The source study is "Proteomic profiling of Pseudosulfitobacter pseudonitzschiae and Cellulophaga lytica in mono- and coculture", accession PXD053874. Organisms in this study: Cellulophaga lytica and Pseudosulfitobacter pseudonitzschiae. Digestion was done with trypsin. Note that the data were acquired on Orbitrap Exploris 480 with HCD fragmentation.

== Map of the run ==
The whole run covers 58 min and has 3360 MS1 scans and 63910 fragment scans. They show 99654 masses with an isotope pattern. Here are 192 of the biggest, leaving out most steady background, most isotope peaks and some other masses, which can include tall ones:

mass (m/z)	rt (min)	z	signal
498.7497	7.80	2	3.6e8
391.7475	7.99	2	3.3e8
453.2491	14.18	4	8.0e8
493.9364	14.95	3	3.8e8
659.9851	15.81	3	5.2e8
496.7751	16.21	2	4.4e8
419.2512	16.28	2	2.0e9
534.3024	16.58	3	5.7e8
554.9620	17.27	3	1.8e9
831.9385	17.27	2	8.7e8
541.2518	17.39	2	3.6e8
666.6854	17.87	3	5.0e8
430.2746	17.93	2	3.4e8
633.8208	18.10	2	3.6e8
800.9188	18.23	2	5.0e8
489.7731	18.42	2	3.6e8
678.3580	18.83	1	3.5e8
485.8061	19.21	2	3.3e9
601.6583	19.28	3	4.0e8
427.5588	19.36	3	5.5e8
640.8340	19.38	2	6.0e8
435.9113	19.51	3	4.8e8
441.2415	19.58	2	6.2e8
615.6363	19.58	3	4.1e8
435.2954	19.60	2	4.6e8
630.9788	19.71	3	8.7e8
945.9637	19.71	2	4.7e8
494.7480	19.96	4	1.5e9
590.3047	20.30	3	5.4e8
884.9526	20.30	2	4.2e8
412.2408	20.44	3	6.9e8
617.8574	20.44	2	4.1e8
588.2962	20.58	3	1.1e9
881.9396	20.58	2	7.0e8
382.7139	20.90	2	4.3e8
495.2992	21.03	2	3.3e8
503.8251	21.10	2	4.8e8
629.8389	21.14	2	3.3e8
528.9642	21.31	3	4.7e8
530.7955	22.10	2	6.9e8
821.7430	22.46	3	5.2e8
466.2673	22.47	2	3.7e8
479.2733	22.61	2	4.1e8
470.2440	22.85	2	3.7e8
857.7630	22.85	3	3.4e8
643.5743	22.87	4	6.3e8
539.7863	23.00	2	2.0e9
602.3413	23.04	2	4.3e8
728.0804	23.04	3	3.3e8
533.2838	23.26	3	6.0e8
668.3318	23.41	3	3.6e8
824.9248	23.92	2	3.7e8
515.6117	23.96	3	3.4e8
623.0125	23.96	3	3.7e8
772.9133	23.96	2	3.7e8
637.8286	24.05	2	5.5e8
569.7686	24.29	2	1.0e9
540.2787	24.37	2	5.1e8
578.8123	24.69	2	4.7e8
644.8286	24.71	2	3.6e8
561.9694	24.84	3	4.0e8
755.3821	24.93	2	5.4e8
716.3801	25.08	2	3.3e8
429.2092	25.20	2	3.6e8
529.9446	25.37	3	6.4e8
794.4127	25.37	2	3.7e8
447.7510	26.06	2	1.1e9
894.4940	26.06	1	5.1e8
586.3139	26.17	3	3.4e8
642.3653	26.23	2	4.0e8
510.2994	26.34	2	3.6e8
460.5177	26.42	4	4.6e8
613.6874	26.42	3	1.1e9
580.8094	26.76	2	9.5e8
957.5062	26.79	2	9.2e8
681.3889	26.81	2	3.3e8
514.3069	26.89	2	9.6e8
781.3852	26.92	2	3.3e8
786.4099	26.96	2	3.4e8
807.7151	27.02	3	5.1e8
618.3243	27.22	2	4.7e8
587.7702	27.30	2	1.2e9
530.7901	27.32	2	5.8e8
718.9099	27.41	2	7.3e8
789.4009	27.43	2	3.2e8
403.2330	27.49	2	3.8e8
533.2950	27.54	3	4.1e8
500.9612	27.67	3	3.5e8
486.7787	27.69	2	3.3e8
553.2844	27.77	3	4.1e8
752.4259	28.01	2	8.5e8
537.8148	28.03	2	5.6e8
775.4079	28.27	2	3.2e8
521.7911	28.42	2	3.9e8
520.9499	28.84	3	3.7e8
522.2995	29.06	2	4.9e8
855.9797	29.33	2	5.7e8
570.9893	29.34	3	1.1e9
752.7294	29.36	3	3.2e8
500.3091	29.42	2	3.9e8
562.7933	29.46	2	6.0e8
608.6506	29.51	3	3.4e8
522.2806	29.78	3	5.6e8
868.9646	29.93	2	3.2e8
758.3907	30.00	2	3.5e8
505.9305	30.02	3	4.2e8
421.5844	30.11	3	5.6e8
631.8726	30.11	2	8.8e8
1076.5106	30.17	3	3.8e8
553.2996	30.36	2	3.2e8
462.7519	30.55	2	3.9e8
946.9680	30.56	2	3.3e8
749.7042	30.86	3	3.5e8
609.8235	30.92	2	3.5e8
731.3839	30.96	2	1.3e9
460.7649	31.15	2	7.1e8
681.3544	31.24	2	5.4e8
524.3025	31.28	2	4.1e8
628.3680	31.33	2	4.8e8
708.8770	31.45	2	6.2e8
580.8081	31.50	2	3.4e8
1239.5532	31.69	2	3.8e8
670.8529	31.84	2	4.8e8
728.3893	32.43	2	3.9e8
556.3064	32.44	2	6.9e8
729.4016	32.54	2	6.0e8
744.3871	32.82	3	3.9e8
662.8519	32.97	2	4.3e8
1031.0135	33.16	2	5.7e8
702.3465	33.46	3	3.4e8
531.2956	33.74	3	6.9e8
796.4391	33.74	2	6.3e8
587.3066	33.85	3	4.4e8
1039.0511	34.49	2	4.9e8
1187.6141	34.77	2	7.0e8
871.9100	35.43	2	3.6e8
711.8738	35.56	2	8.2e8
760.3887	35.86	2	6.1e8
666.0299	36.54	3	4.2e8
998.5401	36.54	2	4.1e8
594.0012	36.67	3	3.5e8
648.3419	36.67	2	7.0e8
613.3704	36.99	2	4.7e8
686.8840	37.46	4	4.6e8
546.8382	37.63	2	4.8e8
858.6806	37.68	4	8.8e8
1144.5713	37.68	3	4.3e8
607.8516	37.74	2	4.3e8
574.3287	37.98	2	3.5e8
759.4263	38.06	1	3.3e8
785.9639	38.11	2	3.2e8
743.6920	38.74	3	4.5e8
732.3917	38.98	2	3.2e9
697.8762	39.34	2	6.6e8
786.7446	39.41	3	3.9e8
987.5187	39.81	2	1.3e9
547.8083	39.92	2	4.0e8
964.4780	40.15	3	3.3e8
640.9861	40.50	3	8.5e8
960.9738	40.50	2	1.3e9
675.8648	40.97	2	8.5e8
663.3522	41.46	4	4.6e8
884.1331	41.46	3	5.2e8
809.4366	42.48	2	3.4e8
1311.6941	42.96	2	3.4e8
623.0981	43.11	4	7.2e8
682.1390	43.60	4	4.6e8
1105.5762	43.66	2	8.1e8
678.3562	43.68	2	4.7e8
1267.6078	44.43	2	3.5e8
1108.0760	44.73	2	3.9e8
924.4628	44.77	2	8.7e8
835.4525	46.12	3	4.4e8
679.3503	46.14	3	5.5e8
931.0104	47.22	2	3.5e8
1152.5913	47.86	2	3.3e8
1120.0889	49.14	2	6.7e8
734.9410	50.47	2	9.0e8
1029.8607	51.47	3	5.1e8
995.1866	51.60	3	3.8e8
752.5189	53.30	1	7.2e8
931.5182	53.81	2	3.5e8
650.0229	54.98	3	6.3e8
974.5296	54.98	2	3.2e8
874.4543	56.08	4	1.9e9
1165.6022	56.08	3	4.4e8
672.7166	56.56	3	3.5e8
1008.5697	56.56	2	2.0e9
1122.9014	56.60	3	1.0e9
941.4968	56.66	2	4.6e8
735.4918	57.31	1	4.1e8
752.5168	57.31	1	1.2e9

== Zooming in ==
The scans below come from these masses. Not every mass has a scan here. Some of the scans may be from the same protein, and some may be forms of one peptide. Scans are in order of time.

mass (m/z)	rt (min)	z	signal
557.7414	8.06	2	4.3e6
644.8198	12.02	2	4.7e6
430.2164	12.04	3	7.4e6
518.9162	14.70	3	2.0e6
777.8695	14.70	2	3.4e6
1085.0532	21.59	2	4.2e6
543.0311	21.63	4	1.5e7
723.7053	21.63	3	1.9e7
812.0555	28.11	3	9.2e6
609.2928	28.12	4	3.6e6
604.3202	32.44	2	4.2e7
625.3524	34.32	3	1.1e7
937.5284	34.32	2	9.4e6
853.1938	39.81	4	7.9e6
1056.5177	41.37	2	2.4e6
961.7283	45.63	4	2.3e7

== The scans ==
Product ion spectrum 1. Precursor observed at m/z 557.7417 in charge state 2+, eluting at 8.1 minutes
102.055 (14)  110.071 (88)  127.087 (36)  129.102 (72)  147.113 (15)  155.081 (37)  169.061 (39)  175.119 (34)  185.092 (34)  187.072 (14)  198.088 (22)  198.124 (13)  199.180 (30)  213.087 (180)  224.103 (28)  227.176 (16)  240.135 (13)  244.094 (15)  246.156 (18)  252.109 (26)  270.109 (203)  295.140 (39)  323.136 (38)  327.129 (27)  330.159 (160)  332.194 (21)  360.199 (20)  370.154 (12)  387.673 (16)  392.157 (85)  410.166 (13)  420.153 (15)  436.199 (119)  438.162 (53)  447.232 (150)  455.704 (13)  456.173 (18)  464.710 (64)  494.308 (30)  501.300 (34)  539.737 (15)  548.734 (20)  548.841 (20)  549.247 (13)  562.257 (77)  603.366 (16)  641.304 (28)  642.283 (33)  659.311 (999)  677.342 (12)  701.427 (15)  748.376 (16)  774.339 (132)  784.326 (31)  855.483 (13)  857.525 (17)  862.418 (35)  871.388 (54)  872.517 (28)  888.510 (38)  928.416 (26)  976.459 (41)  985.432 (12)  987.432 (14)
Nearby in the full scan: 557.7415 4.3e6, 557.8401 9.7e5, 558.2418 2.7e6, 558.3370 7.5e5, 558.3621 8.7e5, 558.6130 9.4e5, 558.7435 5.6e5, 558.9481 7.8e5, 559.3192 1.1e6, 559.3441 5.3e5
Fragment ions: 102.055 is a1, 127.087 is int. GP-CO, 155.081 is int. GP, 169.061 is b2-H2O, 175.119 is y1, 185.092 is int. PD-CO, 187.072 is b2, 213.087 is int. PD, 244.094 is b3, 246.156 is y2, 270.109 is int. GPD, 323.136 is b4-H2O, 327.129 is int. GGPD, 330.159 is y6++, 360.199 is y3, 387.673 is y7++, 436.199 is y8++, 438.162 is b5-H2O, 447.232 is y4, 455.704 is y9-H2O++, 456.173 is b5, 464.710 is y9++, 548.734 is p-H2O++, 562.257 is y5, 641.304 is y6-H2O, 642.283 is y6-NH3, 659.311 is y6, 774.339 is y7, 871.388 is y8, 928.416 is y9, 985.432 is y10
Putative peptide: EGGPDPDSNAR (prob. 99%)
Source protein: Probable transcriptional regulatory protein Celly_2583 (Celly_2583, F0RIQ6)

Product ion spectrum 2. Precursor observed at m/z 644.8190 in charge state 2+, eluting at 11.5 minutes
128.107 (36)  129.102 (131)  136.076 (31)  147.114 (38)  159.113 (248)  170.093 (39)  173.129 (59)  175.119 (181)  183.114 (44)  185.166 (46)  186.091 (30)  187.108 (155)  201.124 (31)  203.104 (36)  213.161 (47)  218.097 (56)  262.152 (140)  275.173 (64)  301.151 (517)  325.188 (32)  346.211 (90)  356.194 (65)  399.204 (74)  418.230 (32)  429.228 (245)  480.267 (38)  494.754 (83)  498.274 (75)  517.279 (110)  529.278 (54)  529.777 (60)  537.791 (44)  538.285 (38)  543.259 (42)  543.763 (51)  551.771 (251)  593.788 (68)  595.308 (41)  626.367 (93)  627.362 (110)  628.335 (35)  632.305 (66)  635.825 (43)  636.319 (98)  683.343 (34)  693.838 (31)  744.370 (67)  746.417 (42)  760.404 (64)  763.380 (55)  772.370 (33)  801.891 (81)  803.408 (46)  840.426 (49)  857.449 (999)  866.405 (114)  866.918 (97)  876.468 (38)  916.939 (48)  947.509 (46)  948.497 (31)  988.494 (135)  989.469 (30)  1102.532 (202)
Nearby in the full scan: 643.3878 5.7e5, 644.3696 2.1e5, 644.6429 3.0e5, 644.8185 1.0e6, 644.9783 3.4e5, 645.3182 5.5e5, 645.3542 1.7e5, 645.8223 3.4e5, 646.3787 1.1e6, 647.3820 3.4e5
Fragment ions: 159.113 is a2, 175.119 is y1, 187.108 is b2, 301.151 is b3, 429.228 is y7++, 494.754 is y8++, 517.279 is y4, 543.259 is y9-NH3++, 543.763 is y9-NH3++ isotope, 551.771 is y9++, 632.305 is y5, 635.825 is p-H2O++, 683.343 is int. PKDNVE, 744.370 is a7, 760.404 is y6, 772.370 is b7, 840.426 is y7-NH3, 857.449 is y7, 988.494 is y8, 1102.532 is y9
Putative peptide: SVNMPKDNVER (prob. 99%)
Source protein: Probable transcriptional regulatory protein Celly_2583 (Celly_2583, F0RIQ6)

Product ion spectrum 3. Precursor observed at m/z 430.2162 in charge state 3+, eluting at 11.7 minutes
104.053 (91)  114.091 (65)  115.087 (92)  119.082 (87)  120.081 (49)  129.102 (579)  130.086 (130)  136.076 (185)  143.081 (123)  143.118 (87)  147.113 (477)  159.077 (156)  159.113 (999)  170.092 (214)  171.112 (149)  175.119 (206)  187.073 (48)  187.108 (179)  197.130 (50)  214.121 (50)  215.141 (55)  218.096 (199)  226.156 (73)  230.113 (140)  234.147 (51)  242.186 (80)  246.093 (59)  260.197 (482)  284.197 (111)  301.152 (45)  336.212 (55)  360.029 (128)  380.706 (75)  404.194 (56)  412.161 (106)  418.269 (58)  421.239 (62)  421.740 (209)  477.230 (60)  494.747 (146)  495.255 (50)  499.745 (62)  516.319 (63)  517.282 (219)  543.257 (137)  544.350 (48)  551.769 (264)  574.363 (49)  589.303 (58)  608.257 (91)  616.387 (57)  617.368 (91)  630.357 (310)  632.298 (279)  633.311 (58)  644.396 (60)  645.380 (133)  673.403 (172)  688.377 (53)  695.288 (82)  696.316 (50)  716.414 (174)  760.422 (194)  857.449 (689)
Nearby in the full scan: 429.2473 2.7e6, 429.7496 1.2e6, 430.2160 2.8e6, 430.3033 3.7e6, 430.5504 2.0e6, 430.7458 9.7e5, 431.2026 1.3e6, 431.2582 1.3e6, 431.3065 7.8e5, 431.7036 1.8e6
Same neutral mass as scan 2, at another charge and at about the same time. The peaks in common include that scan's b2, b3, y1, y5, y7, y8++ and y9++.
Fragment ions: 104.053 is immonium M, 159.113 is a2, 175.119 is y1, 187.108 is b2, 301.152 is b3, 380.706 is y6++, 494.747 is y8++, 543.257 is y9-NH3++, 551.769 is y9++, 632.298 is y5, 857.449 is y7
Putative peptide: SVNMPKDNVER (prob. 99%)
Source protein: Probable transcriptional regulatory protein Celly_2583 (Celly_2583, F0RIQ6)

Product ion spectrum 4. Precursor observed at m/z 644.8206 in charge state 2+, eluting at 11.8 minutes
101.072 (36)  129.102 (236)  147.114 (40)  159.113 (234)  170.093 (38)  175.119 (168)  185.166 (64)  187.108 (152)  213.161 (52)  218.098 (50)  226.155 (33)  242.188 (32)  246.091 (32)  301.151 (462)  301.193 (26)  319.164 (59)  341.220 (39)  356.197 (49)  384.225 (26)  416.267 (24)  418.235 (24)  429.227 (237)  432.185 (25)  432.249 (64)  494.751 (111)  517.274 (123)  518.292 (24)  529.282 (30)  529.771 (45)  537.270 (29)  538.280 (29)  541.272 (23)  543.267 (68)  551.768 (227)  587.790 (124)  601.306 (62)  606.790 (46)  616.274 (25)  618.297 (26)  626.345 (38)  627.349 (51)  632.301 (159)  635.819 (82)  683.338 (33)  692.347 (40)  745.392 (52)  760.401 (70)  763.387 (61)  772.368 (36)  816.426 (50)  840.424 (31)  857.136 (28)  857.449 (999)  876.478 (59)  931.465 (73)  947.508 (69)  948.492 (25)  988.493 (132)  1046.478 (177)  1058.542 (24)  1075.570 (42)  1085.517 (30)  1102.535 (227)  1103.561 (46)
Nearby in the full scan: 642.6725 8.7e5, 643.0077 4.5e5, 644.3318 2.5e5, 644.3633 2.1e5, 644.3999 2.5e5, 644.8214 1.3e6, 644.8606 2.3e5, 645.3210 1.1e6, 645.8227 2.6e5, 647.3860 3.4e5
Same neutral mass as scan 3, in a different charge state and at about the same time. Shared peaks include scan 3's b2, b3, y1, y5, y7, y8++ and y9++.
Fragment ions: 159.113 is a2, 175.119 is y1, 187.108 is b2, 218.098 is int. NM-CO, 226.155 is int. PK, 246.091 is int. NM, 301.151 is b3, 429.227 is y7++, 432.185 is b4, 494.751 is y8++, 517.274 is y4, 551.768 is y9++, 601.306 is y10++, 632.301 is y5, 635.819 is p-H2O++, 683.338 is int. PKDNVE, 760.401 is y6, 772.368 is b7, 840.424 is y7-NH3, 857.449 is y7, 988.493 is y8, 1085.517 is y9-NH3, 1102.535 is y9
Putative peptide: SVNMPKDNVER (prob. 99%)
Source protein: Probable transcriptional regulatory protein Celly_2583 (Celly_2583, F0RIQ6)

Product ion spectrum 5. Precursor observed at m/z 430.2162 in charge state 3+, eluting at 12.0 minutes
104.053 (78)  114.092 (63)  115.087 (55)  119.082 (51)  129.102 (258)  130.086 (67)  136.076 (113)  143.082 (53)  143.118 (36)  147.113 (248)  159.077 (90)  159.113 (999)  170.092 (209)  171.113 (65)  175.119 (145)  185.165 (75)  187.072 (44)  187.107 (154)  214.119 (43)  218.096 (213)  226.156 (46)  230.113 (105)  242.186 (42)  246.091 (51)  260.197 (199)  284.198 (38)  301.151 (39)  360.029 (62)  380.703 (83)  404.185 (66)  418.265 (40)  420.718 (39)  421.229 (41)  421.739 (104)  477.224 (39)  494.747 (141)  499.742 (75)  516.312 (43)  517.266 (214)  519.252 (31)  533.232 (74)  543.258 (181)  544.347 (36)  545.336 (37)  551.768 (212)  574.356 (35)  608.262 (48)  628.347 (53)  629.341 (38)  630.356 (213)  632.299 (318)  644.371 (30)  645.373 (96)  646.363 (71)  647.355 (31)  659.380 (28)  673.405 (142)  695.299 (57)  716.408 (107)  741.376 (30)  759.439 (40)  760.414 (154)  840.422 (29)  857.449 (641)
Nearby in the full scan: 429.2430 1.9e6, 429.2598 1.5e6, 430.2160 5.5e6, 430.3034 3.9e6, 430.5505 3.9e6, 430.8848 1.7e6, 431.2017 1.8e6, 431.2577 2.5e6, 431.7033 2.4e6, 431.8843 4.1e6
The same precursor as scan 3 and at about the same time. The peaks in common include scan 3's b2, b3, y1, y5, y6++, y7, y8++ and y9++.
Fragment ions: 104.053 is immonium M, 159.113 is a2, 175.119 is y1, 187.107 is b2, 214.119 is int. VN, 218.096 is int. NM-CO, 226.156 is int. PK, 246.091 is int. NM, 301.151 is b3, 380.703 is y6++, 420.718 is y7-NH3++, 494.747 is y8++, 543.258 is y9-NH3++, 551.768 is y9++, 632.299 is y5, 840.422 is y7-NH3, 857.449 is y7
Putative peptide: SVNMPKDNVER (prob. 99%)
Source protein: Probable transcriptional regulatory protein Celly_2583 (Celly_2583, F0RIQ6)

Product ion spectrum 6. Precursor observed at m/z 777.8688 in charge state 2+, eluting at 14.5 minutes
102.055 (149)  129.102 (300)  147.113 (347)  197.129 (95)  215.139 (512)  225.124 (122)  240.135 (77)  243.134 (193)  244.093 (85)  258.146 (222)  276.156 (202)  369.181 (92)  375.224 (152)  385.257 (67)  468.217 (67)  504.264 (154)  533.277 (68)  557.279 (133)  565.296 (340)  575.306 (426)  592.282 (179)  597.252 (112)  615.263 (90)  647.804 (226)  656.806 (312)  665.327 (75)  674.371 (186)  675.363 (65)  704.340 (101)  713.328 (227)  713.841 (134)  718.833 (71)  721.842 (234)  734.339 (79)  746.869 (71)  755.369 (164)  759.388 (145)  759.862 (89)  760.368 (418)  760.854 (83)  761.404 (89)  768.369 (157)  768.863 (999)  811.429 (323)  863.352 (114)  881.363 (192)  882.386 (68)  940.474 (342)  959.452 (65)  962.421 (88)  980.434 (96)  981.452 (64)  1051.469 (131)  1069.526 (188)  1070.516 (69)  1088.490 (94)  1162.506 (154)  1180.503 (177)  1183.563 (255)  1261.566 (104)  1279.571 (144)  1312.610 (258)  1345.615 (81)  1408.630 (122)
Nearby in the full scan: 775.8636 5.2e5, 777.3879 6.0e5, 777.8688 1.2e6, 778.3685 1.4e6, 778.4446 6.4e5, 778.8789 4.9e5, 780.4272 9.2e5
Fragment ions: 102.055 is a1, 129.102 is y1-H2O, 147.113 is y1, 215.139 is a2, 225.124 is b2-H2O, 243.134 is b2, 244.093 is int. EN, 258.146 is y2-H2O, 276.156 is y2, 375.224 is y3, 468.217 is b4-H2O, 504.264 is y4, 575.306 is y5, 592.282 is y10++, 597.252 is b5-H2O, 615.263 is b5, 647.804 is y11-H2O++, 656.806 is y11++, 674.371 is y6, 704.340 is y12-H2O++, 768.863 is p-H2O++, 811.429 is y7, 863.352 is b7-H2O, 881.363 is b7, 940.474 is y8, 962.421 is b8-H2O, 980.434 is b8, 1051.469 is b9, 1069.526 is y9, 1162.506 is b10-H2O, 1180.503 is b10, 1183.563 is y10, 1261.566 is b11-H2O, 1279.571 is b11, 1312.610 is y11, 1408.630 is b12
Putative peptide: ELENEEHVAEVEK (prob. 99%)
Source protein: Probable transcriptional regulatory protein Celly_2583 (Celly_2583, F0RIQ6)

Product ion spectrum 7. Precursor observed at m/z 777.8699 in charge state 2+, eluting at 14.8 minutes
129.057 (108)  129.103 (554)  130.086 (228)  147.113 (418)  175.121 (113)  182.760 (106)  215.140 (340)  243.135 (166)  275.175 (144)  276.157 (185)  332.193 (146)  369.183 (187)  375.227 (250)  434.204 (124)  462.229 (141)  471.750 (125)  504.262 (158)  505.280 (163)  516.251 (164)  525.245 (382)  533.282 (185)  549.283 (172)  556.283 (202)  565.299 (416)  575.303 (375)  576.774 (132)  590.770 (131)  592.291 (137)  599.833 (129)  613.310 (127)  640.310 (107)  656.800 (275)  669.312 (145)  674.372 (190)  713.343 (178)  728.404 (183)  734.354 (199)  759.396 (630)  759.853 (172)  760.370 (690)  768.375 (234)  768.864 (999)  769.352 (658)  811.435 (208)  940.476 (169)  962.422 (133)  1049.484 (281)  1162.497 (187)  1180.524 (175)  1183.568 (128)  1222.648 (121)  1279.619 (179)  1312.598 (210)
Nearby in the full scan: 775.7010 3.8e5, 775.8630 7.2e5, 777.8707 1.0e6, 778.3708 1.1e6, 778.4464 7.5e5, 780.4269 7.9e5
The same precursor as scan 6 and at about the same time. Recurring here: that scan's y5, y6, y7, y8, y10, y10++, y11 and y11++.
Fragment ions: 129.103 is y1-H2O, 130.086 is y1-NH3, 147.113 is y1, 215.140 is a2, 243.135 is b2, 276.157 is y2, 375.227 is y3, 462.229 is y8-NH3++, 504.262 is y4, 575.303 is y5, 590.770 is b10++, 592.291 is y10++, 656.800 is y11++, 674.372 is y6, 713.343 is y12++, 768.864 is p-H2O++, 769.352 is p-NH3++, 811.435 is y7, 940.476 is y8, 962.422 is b8-H2O, 1162.497 is b10-H2O, 1180.524 is b10, 1183.568 is y10, 1312.598 is y11
Putative peptide: ELENEEHVAEVEK (prob. 99%)
Source protein: Probable transcriptional regulatory protein Celly_2583 (Celly_2583, F0RIQ6)

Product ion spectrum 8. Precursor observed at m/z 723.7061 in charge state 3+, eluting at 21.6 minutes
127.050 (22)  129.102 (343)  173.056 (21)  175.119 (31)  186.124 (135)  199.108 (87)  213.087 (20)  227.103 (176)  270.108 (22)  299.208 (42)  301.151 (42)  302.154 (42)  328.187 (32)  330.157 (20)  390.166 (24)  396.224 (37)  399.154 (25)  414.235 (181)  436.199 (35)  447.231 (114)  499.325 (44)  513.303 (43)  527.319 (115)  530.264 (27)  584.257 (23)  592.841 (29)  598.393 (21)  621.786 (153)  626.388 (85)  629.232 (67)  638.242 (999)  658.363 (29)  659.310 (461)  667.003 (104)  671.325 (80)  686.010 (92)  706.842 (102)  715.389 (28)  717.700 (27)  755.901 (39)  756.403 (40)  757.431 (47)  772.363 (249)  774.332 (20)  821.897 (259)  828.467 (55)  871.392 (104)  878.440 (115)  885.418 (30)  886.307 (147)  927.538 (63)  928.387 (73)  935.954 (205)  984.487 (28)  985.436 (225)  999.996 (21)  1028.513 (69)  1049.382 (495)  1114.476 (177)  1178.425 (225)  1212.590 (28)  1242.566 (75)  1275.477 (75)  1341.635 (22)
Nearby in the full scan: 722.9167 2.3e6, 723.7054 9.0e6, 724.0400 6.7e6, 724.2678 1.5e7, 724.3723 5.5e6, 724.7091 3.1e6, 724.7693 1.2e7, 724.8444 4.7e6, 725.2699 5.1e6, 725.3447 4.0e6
Compared with scan 1, the neutral mass is about 1054.63 Da heavier. The peaks in common include that scan's y1, y4, y6, y6++, y7, y8, y8++ and y10.
Fragment ions: 175.119 is y1, 186.124 is int. GK, 199.108 is b4-NH3++, 213.087 is int. PD, 270.108 is int. GPD, 299.208 is b3, 301.151 is int. GKD, 302.154 is int. VMA, 328.187 is int. DIV, 330.157 is y6++, 396.224 is b4-H2O, 414.235 is b4, 436.199 is y8++, 447.231 is y4, 499.325 is a5, 527.319 is b5, 592.841 is b11++, 598.393 is a6, 621.786 is y12++, 626.388 is b6, 659.310 is y6, 667.003 is y19+++, 671.325 is y13++, 686.010 is y20+++, 706.842 is y14++, 717.700 is p-H2O+++, 755.901 is b15++, 756.403 is b15++ isotope, 757.431 is b7, 772.363 is y15++, 774.332 is y7, 821.897 is y16++, 828.467 is b8, 871.392 is y8, 878.440 is y17++, 927.538 is b9, 935.954 is y18++, 985.436 is y10, 999.996 is y19++, 1028.513 is y20++, 1114.476 is y11, 1242.566 is y12, 1341.635 is y13
Putative peptide: IGKDIVMAVKEGGPDPDSNAR (prob. 99%)
Source protein: Probable transcriptional regulatory protein Celly_2583 (Celly_2583, F0RIQ6)

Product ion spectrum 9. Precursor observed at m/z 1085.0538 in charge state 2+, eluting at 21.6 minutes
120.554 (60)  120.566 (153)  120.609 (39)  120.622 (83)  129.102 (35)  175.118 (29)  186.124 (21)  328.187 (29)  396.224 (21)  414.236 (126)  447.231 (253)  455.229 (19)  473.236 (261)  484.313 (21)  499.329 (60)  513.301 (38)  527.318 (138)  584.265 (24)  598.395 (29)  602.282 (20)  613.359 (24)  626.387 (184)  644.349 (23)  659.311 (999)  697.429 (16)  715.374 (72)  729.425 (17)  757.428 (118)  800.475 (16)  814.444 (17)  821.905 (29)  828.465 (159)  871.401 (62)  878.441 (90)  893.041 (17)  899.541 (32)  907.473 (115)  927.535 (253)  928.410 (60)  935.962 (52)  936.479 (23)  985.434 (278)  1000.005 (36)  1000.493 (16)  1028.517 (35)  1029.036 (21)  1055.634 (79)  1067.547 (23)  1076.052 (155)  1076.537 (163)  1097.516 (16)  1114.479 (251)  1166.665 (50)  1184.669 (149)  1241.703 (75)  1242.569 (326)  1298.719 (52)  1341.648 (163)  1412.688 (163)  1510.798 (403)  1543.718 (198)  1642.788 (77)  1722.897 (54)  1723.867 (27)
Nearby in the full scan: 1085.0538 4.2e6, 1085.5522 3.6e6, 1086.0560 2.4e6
The same neutral mass as scan 8, in a different charge state and at about the same time. Recurring here: that scan's y11, y12, y13, y16++, y17++, y18++, y19++ and y20++.
Fragment ions: 175.118 is y1, 186.124 is int. GK, 328.187 is int. DIV, 396.224 is b4-H2O, 414.236 is b4, 447.231 is y4, 527.318 is b5, 598.395 is a6, 626.387 is b6, 659.311 is y6, 757.428 is b7, 800.475 is a8, 821.905 is y16++, 828.465 is b8, 871.401 is y8, 878.441 is y17++, 899.541 is a9, 927.535 is b9, 928.410 is y9, 935.962 is y18++, 985.434 is y10, 1000.005 is y19++, 1028.517 is y20++, 1055.634 is b10, 1076.052 is p-H2O++, 1076.537 is p-NH3++, 1114.479 is y11, 1166.665 is b11-H2O, 1184.669 is b11, 1241.703 is b12, 1242.569 is y12, 1298.719 is b13, 1341.648 is y13, 1412.688 is y14, 1510.798 is b15, 1543.718 is y15, 1642.788 is y16, 1722.897 is b17
Putative peptide: IGKDIVMAVKEGGPDPDSNAR (prob. 99%)
Source protein: Probable transcriptional regulatory protein Celly_2583 (Celly_2583, F0RIQ6)

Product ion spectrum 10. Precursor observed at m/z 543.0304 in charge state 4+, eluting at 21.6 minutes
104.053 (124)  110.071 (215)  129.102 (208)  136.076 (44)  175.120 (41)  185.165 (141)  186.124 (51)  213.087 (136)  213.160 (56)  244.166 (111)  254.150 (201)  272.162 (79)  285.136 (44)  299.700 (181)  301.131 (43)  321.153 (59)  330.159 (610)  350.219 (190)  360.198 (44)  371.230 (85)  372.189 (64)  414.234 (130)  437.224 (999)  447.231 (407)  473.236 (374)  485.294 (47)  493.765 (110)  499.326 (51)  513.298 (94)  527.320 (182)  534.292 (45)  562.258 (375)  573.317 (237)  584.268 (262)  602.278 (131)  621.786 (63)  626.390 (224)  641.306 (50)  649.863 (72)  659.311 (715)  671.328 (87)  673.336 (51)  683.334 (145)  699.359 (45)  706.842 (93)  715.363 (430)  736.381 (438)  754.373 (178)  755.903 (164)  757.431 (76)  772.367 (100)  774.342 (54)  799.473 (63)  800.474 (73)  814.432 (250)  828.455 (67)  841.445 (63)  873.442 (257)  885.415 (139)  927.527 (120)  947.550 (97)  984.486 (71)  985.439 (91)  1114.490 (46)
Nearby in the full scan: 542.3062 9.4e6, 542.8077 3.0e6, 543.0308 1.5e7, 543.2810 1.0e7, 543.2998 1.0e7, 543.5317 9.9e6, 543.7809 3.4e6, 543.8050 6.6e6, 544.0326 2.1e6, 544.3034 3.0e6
Same neutral mass as scan 9, at another charge and at about the same time. Shared peaks include scan 9's b7, b8, b9, y1, y4, y6, y10 and y11.
Fragment ions: 104.053 is immonium M, 175.120 is y1, 321.153 is y6-H2O++, 330.159 is y6++, 360.198 is y3, 372.189 is int. KEGG, 414.234 is b4, 447.231 is y4, 499.326 is a5, 527.320 is b5, 562.258 is y5, 621.786 is y12++, 626.390 is b6, 641.306 is y6-H2O, 649.863 is b13++, 659.311 is y6, 671.328 is y13++, 706.842 is y14++, 755.903 is b15++, 757.431 is b7, 772.367 is y15++, 774.342 is y7, 800.474 is a8, 828.455 is b8, 927.527 is b9, 985.439 is y10, 1114.490 is y11
Putative peptide: IGKDIVMAVKEGGPDPDSNAR (prob. 99%)
Source protein: Probable transcriptional regulatory protein Celly_2583 (Celly_2583, F0RIQ6)
Probably mixed in: GTLVLEPGDGK (2+), giving 272.162 is b3, 371.230 is b4, 473.236 is y5, 602.278 is y6, 715.363 is y7, 814.432 is y8

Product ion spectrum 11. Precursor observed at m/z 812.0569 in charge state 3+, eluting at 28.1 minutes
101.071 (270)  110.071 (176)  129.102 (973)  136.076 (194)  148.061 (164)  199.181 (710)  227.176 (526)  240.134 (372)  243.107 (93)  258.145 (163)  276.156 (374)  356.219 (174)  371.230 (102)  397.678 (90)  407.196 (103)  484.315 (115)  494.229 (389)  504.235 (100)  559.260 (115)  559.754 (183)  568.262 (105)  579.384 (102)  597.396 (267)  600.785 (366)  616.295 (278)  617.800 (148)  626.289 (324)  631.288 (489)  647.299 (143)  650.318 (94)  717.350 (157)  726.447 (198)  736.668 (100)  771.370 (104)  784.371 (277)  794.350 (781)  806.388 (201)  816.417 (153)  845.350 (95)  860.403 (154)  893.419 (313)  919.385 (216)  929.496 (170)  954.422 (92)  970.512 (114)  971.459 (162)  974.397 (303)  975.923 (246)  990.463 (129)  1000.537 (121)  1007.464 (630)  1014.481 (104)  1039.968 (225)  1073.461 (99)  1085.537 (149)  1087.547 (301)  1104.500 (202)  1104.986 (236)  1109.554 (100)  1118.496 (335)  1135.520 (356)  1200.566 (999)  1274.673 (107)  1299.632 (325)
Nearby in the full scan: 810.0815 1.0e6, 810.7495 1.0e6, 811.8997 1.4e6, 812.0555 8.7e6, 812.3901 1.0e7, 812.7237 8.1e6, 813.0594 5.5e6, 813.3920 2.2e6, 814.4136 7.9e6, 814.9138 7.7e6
Fragment ions: 101.071 is immonium Q, 110.071 is immonium H, 136.076 is immonium Y, 148.061 is y1, 199.181 is a2, 227.176 is b2, 243.107 is int. QN, 258.145 is y2-H2O, 276.156 is y2, 356.219 is b3, 371.230 is int. LEK, 397.678 is y6++, 407.196 is y3, 484.315 is b4, 494.229 is y4, 504.235 is y8++, 559.260 is y9-H2O++, 559.754 is y9-NH3++, 568.262 is y9++, 579.384 is b5-H2O, 597.396 is b5, 600.785 is b10++, 617.800 is y10++, 631.288 is y5, 650.318 is b11++, 726.447 is b6, 736.668 is y18+++, 771.370 is b13++, 794.350 is y6, 893.419 is y7, 919.385 is y15++, 970.512 is b8, 975.923 is y16++, 1007.464 is y8, 1014.481 is b17++, 1039.968 is y17++, 1085.537 is b9, 1104.500 is y18++, 1118.496 is y9-NH3, 1135.520 is y9, 1200.566 is b10, 1299.632 is b11
Putative peptide: LLEKLEEDDDVQNVYHSMKE (prob. 99%)
Source protein: Probable transcriptional regulatory protein Celly_2583 (Celly_2583, F0RIQ6)

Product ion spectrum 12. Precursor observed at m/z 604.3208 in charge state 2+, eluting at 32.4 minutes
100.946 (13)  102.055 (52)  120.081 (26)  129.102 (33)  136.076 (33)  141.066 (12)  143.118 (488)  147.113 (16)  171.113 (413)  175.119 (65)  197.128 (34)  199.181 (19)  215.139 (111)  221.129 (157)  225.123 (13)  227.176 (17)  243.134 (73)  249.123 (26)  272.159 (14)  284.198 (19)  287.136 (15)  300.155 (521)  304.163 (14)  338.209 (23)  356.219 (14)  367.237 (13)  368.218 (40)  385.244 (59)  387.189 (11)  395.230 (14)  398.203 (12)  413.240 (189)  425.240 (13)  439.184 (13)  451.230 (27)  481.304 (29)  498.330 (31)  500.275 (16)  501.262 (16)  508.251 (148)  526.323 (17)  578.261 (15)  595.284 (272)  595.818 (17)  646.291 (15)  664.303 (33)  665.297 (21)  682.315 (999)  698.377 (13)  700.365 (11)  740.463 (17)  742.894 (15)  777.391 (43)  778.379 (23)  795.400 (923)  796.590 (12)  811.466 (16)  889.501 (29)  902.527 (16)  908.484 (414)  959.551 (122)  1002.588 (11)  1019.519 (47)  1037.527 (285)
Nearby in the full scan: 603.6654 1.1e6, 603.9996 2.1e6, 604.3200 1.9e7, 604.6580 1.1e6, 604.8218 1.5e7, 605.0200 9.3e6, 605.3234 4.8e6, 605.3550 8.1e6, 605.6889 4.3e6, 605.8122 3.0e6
Fragment ions: 102.055 is immonium E, 120.081 is immonium F, 143.118 is a2, 171.113 is b2, 175.119 is y1, 199.181 is int. IL-CO, 215.139 is int. IE-CO, 225.123 is int. IE-H2O, 227.176 is int. IL, 243.134 is int. IE, 272.159 is a3, 287.136 is y2-NH3, 300.155 is b3, 304.163 is y2, 338.209 is int. IEI-H2O, 356.219 is int. IEI, 385.244 is a4, 395.230 is b4-H2O, 398.203 is y7++, 413.240 is b4, 451.230 is y3, 498.330 is a5, 508.251 is y4, 526.323 is b5, 578.261 is y5-NH3, 595.284 is y5, 664.303 is y6-H2O, 682.315 is y6, 777.391 is y7-H2O, 778.379 is y7-NH3, 795.400 is y7, 908.484 is y8, 1019.519 is y9-H2O, 1037.527 is y9
Putative peptide: GIEILSSGFER (prob. 99%)
Source protein: Probable transcriptional regulatory protein Celly_2583 (Celly_2583, F0RIQ6)

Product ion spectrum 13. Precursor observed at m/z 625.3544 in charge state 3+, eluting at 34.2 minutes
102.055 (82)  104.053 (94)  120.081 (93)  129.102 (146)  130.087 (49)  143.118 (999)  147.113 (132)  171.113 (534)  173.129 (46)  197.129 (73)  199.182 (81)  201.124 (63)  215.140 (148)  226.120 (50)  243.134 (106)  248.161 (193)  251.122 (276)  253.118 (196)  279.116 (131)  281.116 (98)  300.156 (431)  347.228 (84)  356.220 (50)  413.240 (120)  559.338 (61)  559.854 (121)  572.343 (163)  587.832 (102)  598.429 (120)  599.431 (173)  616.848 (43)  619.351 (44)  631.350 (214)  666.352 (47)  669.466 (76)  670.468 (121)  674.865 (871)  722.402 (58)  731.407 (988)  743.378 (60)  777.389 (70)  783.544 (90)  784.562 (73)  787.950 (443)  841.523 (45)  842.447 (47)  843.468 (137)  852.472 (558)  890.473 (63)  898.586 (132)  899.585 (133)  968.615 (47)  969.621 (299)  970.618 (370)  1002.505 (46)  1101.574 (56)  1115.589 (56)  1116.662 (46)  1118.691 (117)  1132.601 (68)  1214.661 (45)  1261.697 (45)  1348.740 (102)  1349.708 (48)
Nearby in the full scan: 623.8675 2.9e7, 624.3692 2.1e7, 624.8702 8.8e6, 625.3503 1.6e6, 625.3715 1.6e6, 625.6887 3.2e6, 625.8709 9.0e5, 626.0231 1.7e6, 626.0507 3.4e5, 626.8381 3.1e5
Relative to scan 12, the neutral mass is about 666.41 Da heavier. Shared peaks include that scan's b2, b3 and b4. Shifted by that mass, divided by the ion's charge: scan 12's y1 to 841.523 (y7 here), y5 to 1261.697 (y11 here), y7++ to 731.407 (y13++ here).
Fragment ions: 102.055 is immonium E, 120.081 is immonium F, 129.102 is y1-H2O, 130.087 is y1-NH3, 143.118 is a2, 147.113 is y1, 171.113 is b2, 173.129 is int. LS-CO, 201.124 is int. LS, 215.140 is int. IE-CO, 226.120 is int. PQ, 243.134 is int. IE, 248.161 is y2, 300.156 is b3, 347.228 is y3, 356.220 is int. IEI, 413.240 is b4, 572.343 is y5, 587.832 is y10++, 619.351 is p-H2O+++, 631.350 is y11++, 666.352 is y12-NH3++, 674.865 is y12++, 722.402 is y13-H2O++, 731.407 is y13++, 787.950 is y14++, 841.523 is y7, 843.468 is y15-H2O++, 852.472 is y15++, 1261.697 is y11
Putative peptide: GIEILSSGFERIPQVTK (prob. 99%)
Source protein: Probable transcriptional regulatory protein Celly_2583 (Celly_2583, F0RIQ6)

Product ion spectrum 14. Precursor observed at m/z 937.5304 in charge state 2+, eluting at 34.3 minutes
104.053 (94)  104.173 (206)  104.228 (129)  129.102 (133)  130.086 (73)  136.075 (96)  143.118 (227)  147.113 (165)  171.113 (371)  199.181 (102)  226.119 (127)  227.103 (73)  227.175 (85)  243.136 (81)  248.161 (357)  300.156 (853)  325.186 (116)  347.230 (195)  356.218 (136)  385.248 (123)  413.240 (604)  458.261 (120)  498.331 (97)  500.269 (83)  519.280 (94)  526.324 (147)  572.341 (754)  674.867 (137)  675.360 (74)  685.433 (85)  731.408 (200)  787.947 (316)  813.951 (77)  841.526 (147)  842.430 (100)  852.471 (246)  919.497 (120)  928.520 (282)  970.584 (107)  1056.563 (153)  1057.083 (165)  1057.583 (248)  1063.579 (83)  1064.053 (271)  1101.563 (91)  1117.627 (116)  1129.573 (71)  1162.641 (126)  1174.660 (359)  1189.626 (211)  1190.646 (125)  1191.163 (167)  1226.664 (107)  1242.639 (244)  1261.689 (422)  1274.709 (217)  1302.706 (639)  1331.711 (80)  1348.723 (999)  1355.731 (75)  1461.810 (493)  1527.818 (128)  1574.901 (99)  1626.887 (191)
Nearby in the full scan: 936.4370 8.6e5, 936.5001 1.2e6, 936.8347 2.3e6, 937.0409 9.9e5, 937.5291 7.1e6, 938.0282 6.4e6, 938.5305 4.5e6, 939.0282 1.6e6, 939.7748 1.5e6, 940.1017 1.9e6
The same neutral mass as scan 13, in a different charge state and at about the same time. Shared peaks include scan 13's y3, y5, y7, y11, y12++, y13++, y14++ and y15++.
Fragment ions: 129.102 is y1-H2O, 130.086 is y1-NH3, 143.118 is a2, 147.113 is y1, 171.113 is b2, 226.119 is int. PQ, 243.136 is int. IE, 248.161 is y2, 300.156 is b3, 325.186 is int. PQV, 347.230 is y3, 385.248 is a4, 413.240 is b4, 458.261 is y4-NH3, 498.331 is a5, 526.324 is b5, 572.341 is y5, 674.867 is y12++, 731.408 is y13++, 787.947 is y14++, 813.951 is b15++, 841.526 is y7, 852.471 is y15++, 928.520 is p-H2O++, 1174.660 is y10, 1189.626 is b11, 1261.689 is y11, 1274.709 is a12, 1302.706 is b12, 1348.723 is y12, 1461.810 is y13, 1527.818 is b14, 1574.901 is y14, 1626.887 is b15
Putative peptide: GIEILSSGFERIPQVTK (prob. 90%)
Source protein: Probable transcriptional regulatory protein Celly_2583 (Celly_2583, F0RIQ6)
Probably mixed in: LIEYLGETIVNGNPDVK (2+), giving 227.175 is b2, 356.218 is b3, 519.280 is b4, 1056.563 is y10, 1242.639 is y12

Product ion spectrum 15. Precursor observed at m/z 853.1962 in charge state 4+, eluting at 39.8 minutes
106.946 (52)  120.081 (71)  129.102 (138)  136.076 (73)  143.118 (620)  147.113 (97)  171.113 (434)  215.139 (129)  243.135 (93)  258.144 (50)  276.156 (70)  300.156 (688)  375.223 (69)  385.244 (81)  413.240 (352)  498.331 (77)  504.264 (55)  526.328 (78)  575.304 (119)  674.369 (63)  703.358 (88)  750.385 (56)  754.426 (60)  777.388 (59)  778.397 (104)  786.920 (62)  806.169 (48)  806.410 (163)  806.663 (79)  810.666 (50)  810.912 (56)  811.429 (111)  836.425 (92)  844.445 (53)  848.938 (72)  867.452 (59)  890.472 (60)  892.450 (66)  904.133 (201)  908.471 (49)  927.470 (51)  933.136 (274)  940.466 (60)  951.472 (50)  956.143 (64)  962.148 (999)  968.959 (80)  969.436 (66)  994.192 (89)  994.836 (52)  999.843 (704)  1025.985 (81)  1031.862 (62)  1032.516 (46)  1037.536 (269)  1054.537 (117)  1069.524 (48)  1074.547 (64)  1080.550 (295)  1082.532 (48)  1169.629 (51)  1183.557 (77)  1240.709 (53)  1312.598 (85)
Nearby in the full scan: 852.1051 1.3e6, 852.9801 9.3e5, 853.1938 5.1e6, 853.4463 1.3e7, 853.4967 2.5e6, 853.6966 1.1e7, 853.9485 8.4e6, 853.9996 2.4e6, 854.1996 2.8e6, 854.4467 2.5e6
Compared with scan 14, this peptide measures about 1535.71 Da heavier. Shared peaks include that scan's b2, b3, b4, b5 and y1.
Fragment ions: 120.081 is immonium F, 129.102 is y1-H2O, 143.118 is a2, 147.113 is y1, 171.113 is b2, 215.139 is int. IE-CO, 243.135 is int. IE, 258.144 is y2-H2O, 276.156 is y2, 300.156 is b3, 375.223 is y3, 385.244 is a4, 413.240 is b4, 498.331 is a5, 504.264 is y4, 526.328 is b5, 575.304 is y5, 674.369 is y6, 703.358 is y18+++, 810.666 is y28++++, 810.912 is y28++++ isotope, 811.429 is y7, 848.938 is p-NH3++++, 892.450 is y15++, 904.133 is y23+++, 933.136 is y24+++, 940.466 is y8, 962.148 is y25+++, 999.843 is y26+++, 1037.536 is y27+++, 1054.537 is y18++, 1069.524 is y9, 1080.550 is y28+++, 1183.557 is y10, 1312.598 is y11
Putative peptide: GIEILSSGFERIPQVTKELENEEHVAEVEK (prob. 99%)
Source protein: Probable transcriptional regulatory protein Celly_2583 (Celly_2583, F0RIQ6)

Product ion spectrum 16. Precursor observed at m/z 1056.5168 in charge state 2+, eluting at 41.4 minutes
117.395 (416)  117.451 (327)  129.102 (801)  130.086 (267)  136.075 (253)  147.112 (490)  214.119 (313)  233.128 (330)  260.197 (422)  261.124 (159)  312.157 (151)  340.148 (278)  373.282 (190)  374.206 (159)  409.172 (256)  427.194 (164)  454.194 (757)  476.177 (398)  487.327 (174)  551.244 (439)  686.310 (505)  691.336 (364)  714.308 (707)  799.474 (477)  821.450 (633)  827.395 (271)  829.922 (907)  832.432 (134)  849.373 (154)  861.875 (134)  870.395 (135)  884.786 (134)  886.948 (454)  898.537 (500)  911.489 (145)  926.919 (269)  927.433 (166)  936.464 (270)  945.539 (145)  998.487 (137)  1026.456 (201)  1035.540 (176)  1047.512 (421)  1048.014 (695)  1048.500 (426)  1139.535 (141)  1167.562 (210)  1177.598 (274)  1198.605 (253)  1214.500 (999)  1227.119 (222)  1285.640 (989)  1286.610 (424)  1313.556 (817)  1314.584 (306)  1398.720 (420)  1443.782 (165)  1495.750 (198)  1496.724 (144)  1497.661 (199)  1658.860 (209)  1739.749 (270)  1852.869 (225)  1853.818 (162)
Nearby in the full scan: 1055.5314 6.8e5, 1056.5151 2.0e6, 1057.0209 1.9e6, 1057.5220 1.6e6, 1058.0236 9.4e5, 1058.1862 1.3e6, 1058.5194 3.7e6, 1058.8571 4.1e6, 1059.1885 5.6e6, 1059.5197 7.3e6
Fragment ions: nothing assigned
Putative peptide: none found

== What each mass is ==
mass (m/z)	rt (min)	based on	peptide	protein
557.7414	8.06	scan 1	EGGPDPDSNAR	Probable transcriptional regulatory protein Celly_2583 (F0RIQ6)
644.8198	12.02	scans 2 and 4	SVNMPKDNVER	Probable transcriptional regulatory protein Celly_2583 (F0RIQ6)
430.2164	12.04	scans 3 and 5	SVNMPKDNVER	Probable transcriptional regulatory protein Celly_2583 (F0RIQ6)
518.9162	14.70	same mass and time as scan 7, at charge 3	ELENEEHVAEVEK	Probable transcriptional regulatory protein Celly_2583 (F0RIQ6)
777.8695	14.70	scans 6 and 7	ELENEEHVAEVEK	Probable transcriptional regulatory protein Celly_2583 (F0RIQ6)
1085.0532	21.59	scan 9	IGKDIVMAVKEGGPDPDSNAR	Probable transcriptional regulatory protein Celly_2583 (F0RIQ6)
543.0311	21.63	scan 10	IGKDIVMAVKEGGPDPDSNAR	Probable transcriptional regulatory protein Celly_2583 (F0RIQ6)
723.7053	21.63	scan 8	IGKDIVMAVKEGGPDPDSNAR	Probable transcriptional regulatory protein Celly_2583 (F0RIQ6)
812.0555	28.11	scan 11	LLEKLEEDDDVQNVYHSMKE	Probable transcriptional regulatory protein Celly_2583 (F0RIQ6)
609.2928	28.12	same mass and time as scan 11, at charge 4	LLEKLEEDDDVQNVYHSMKE	Probable transcriptional regulatory protein Celly_2583 (F0RIQ6)
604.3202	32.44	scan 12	GIEILSSGFER	Probable transcriptional regulatory protein Celly_2583 (F0RIQ6)
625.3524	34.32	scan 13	GIEILSSGFERIPQVTK	Probable transcriptional regulatory protein Celly_2583 (F0RIQ6)
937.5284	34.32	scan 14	GIEILSSGFERIPQVTK	Probable transcriptional regulatory protein Celly_2583 (F0RIQ6)
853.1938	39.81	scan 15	GIEILSSGFERIPQVTKELENEEHVAEVEK	Probable transcriptional regulatory protein Celly_2583 (F0RIQ6)
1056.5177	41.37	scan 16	unlabelled	-
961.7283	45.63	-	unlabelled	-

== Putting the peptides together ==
- Scans 1, 2, 3, 4, 5, 6, 7, 8, 9, 10, 11, 12, 13, 14 and 15: 8 peptides of Probable transcriptional regulatory protein Celly_2583 (Celly_2583, F0RIQ6). These scans cover residues 26-46, 56-66 and 188-237 of its 237 residues.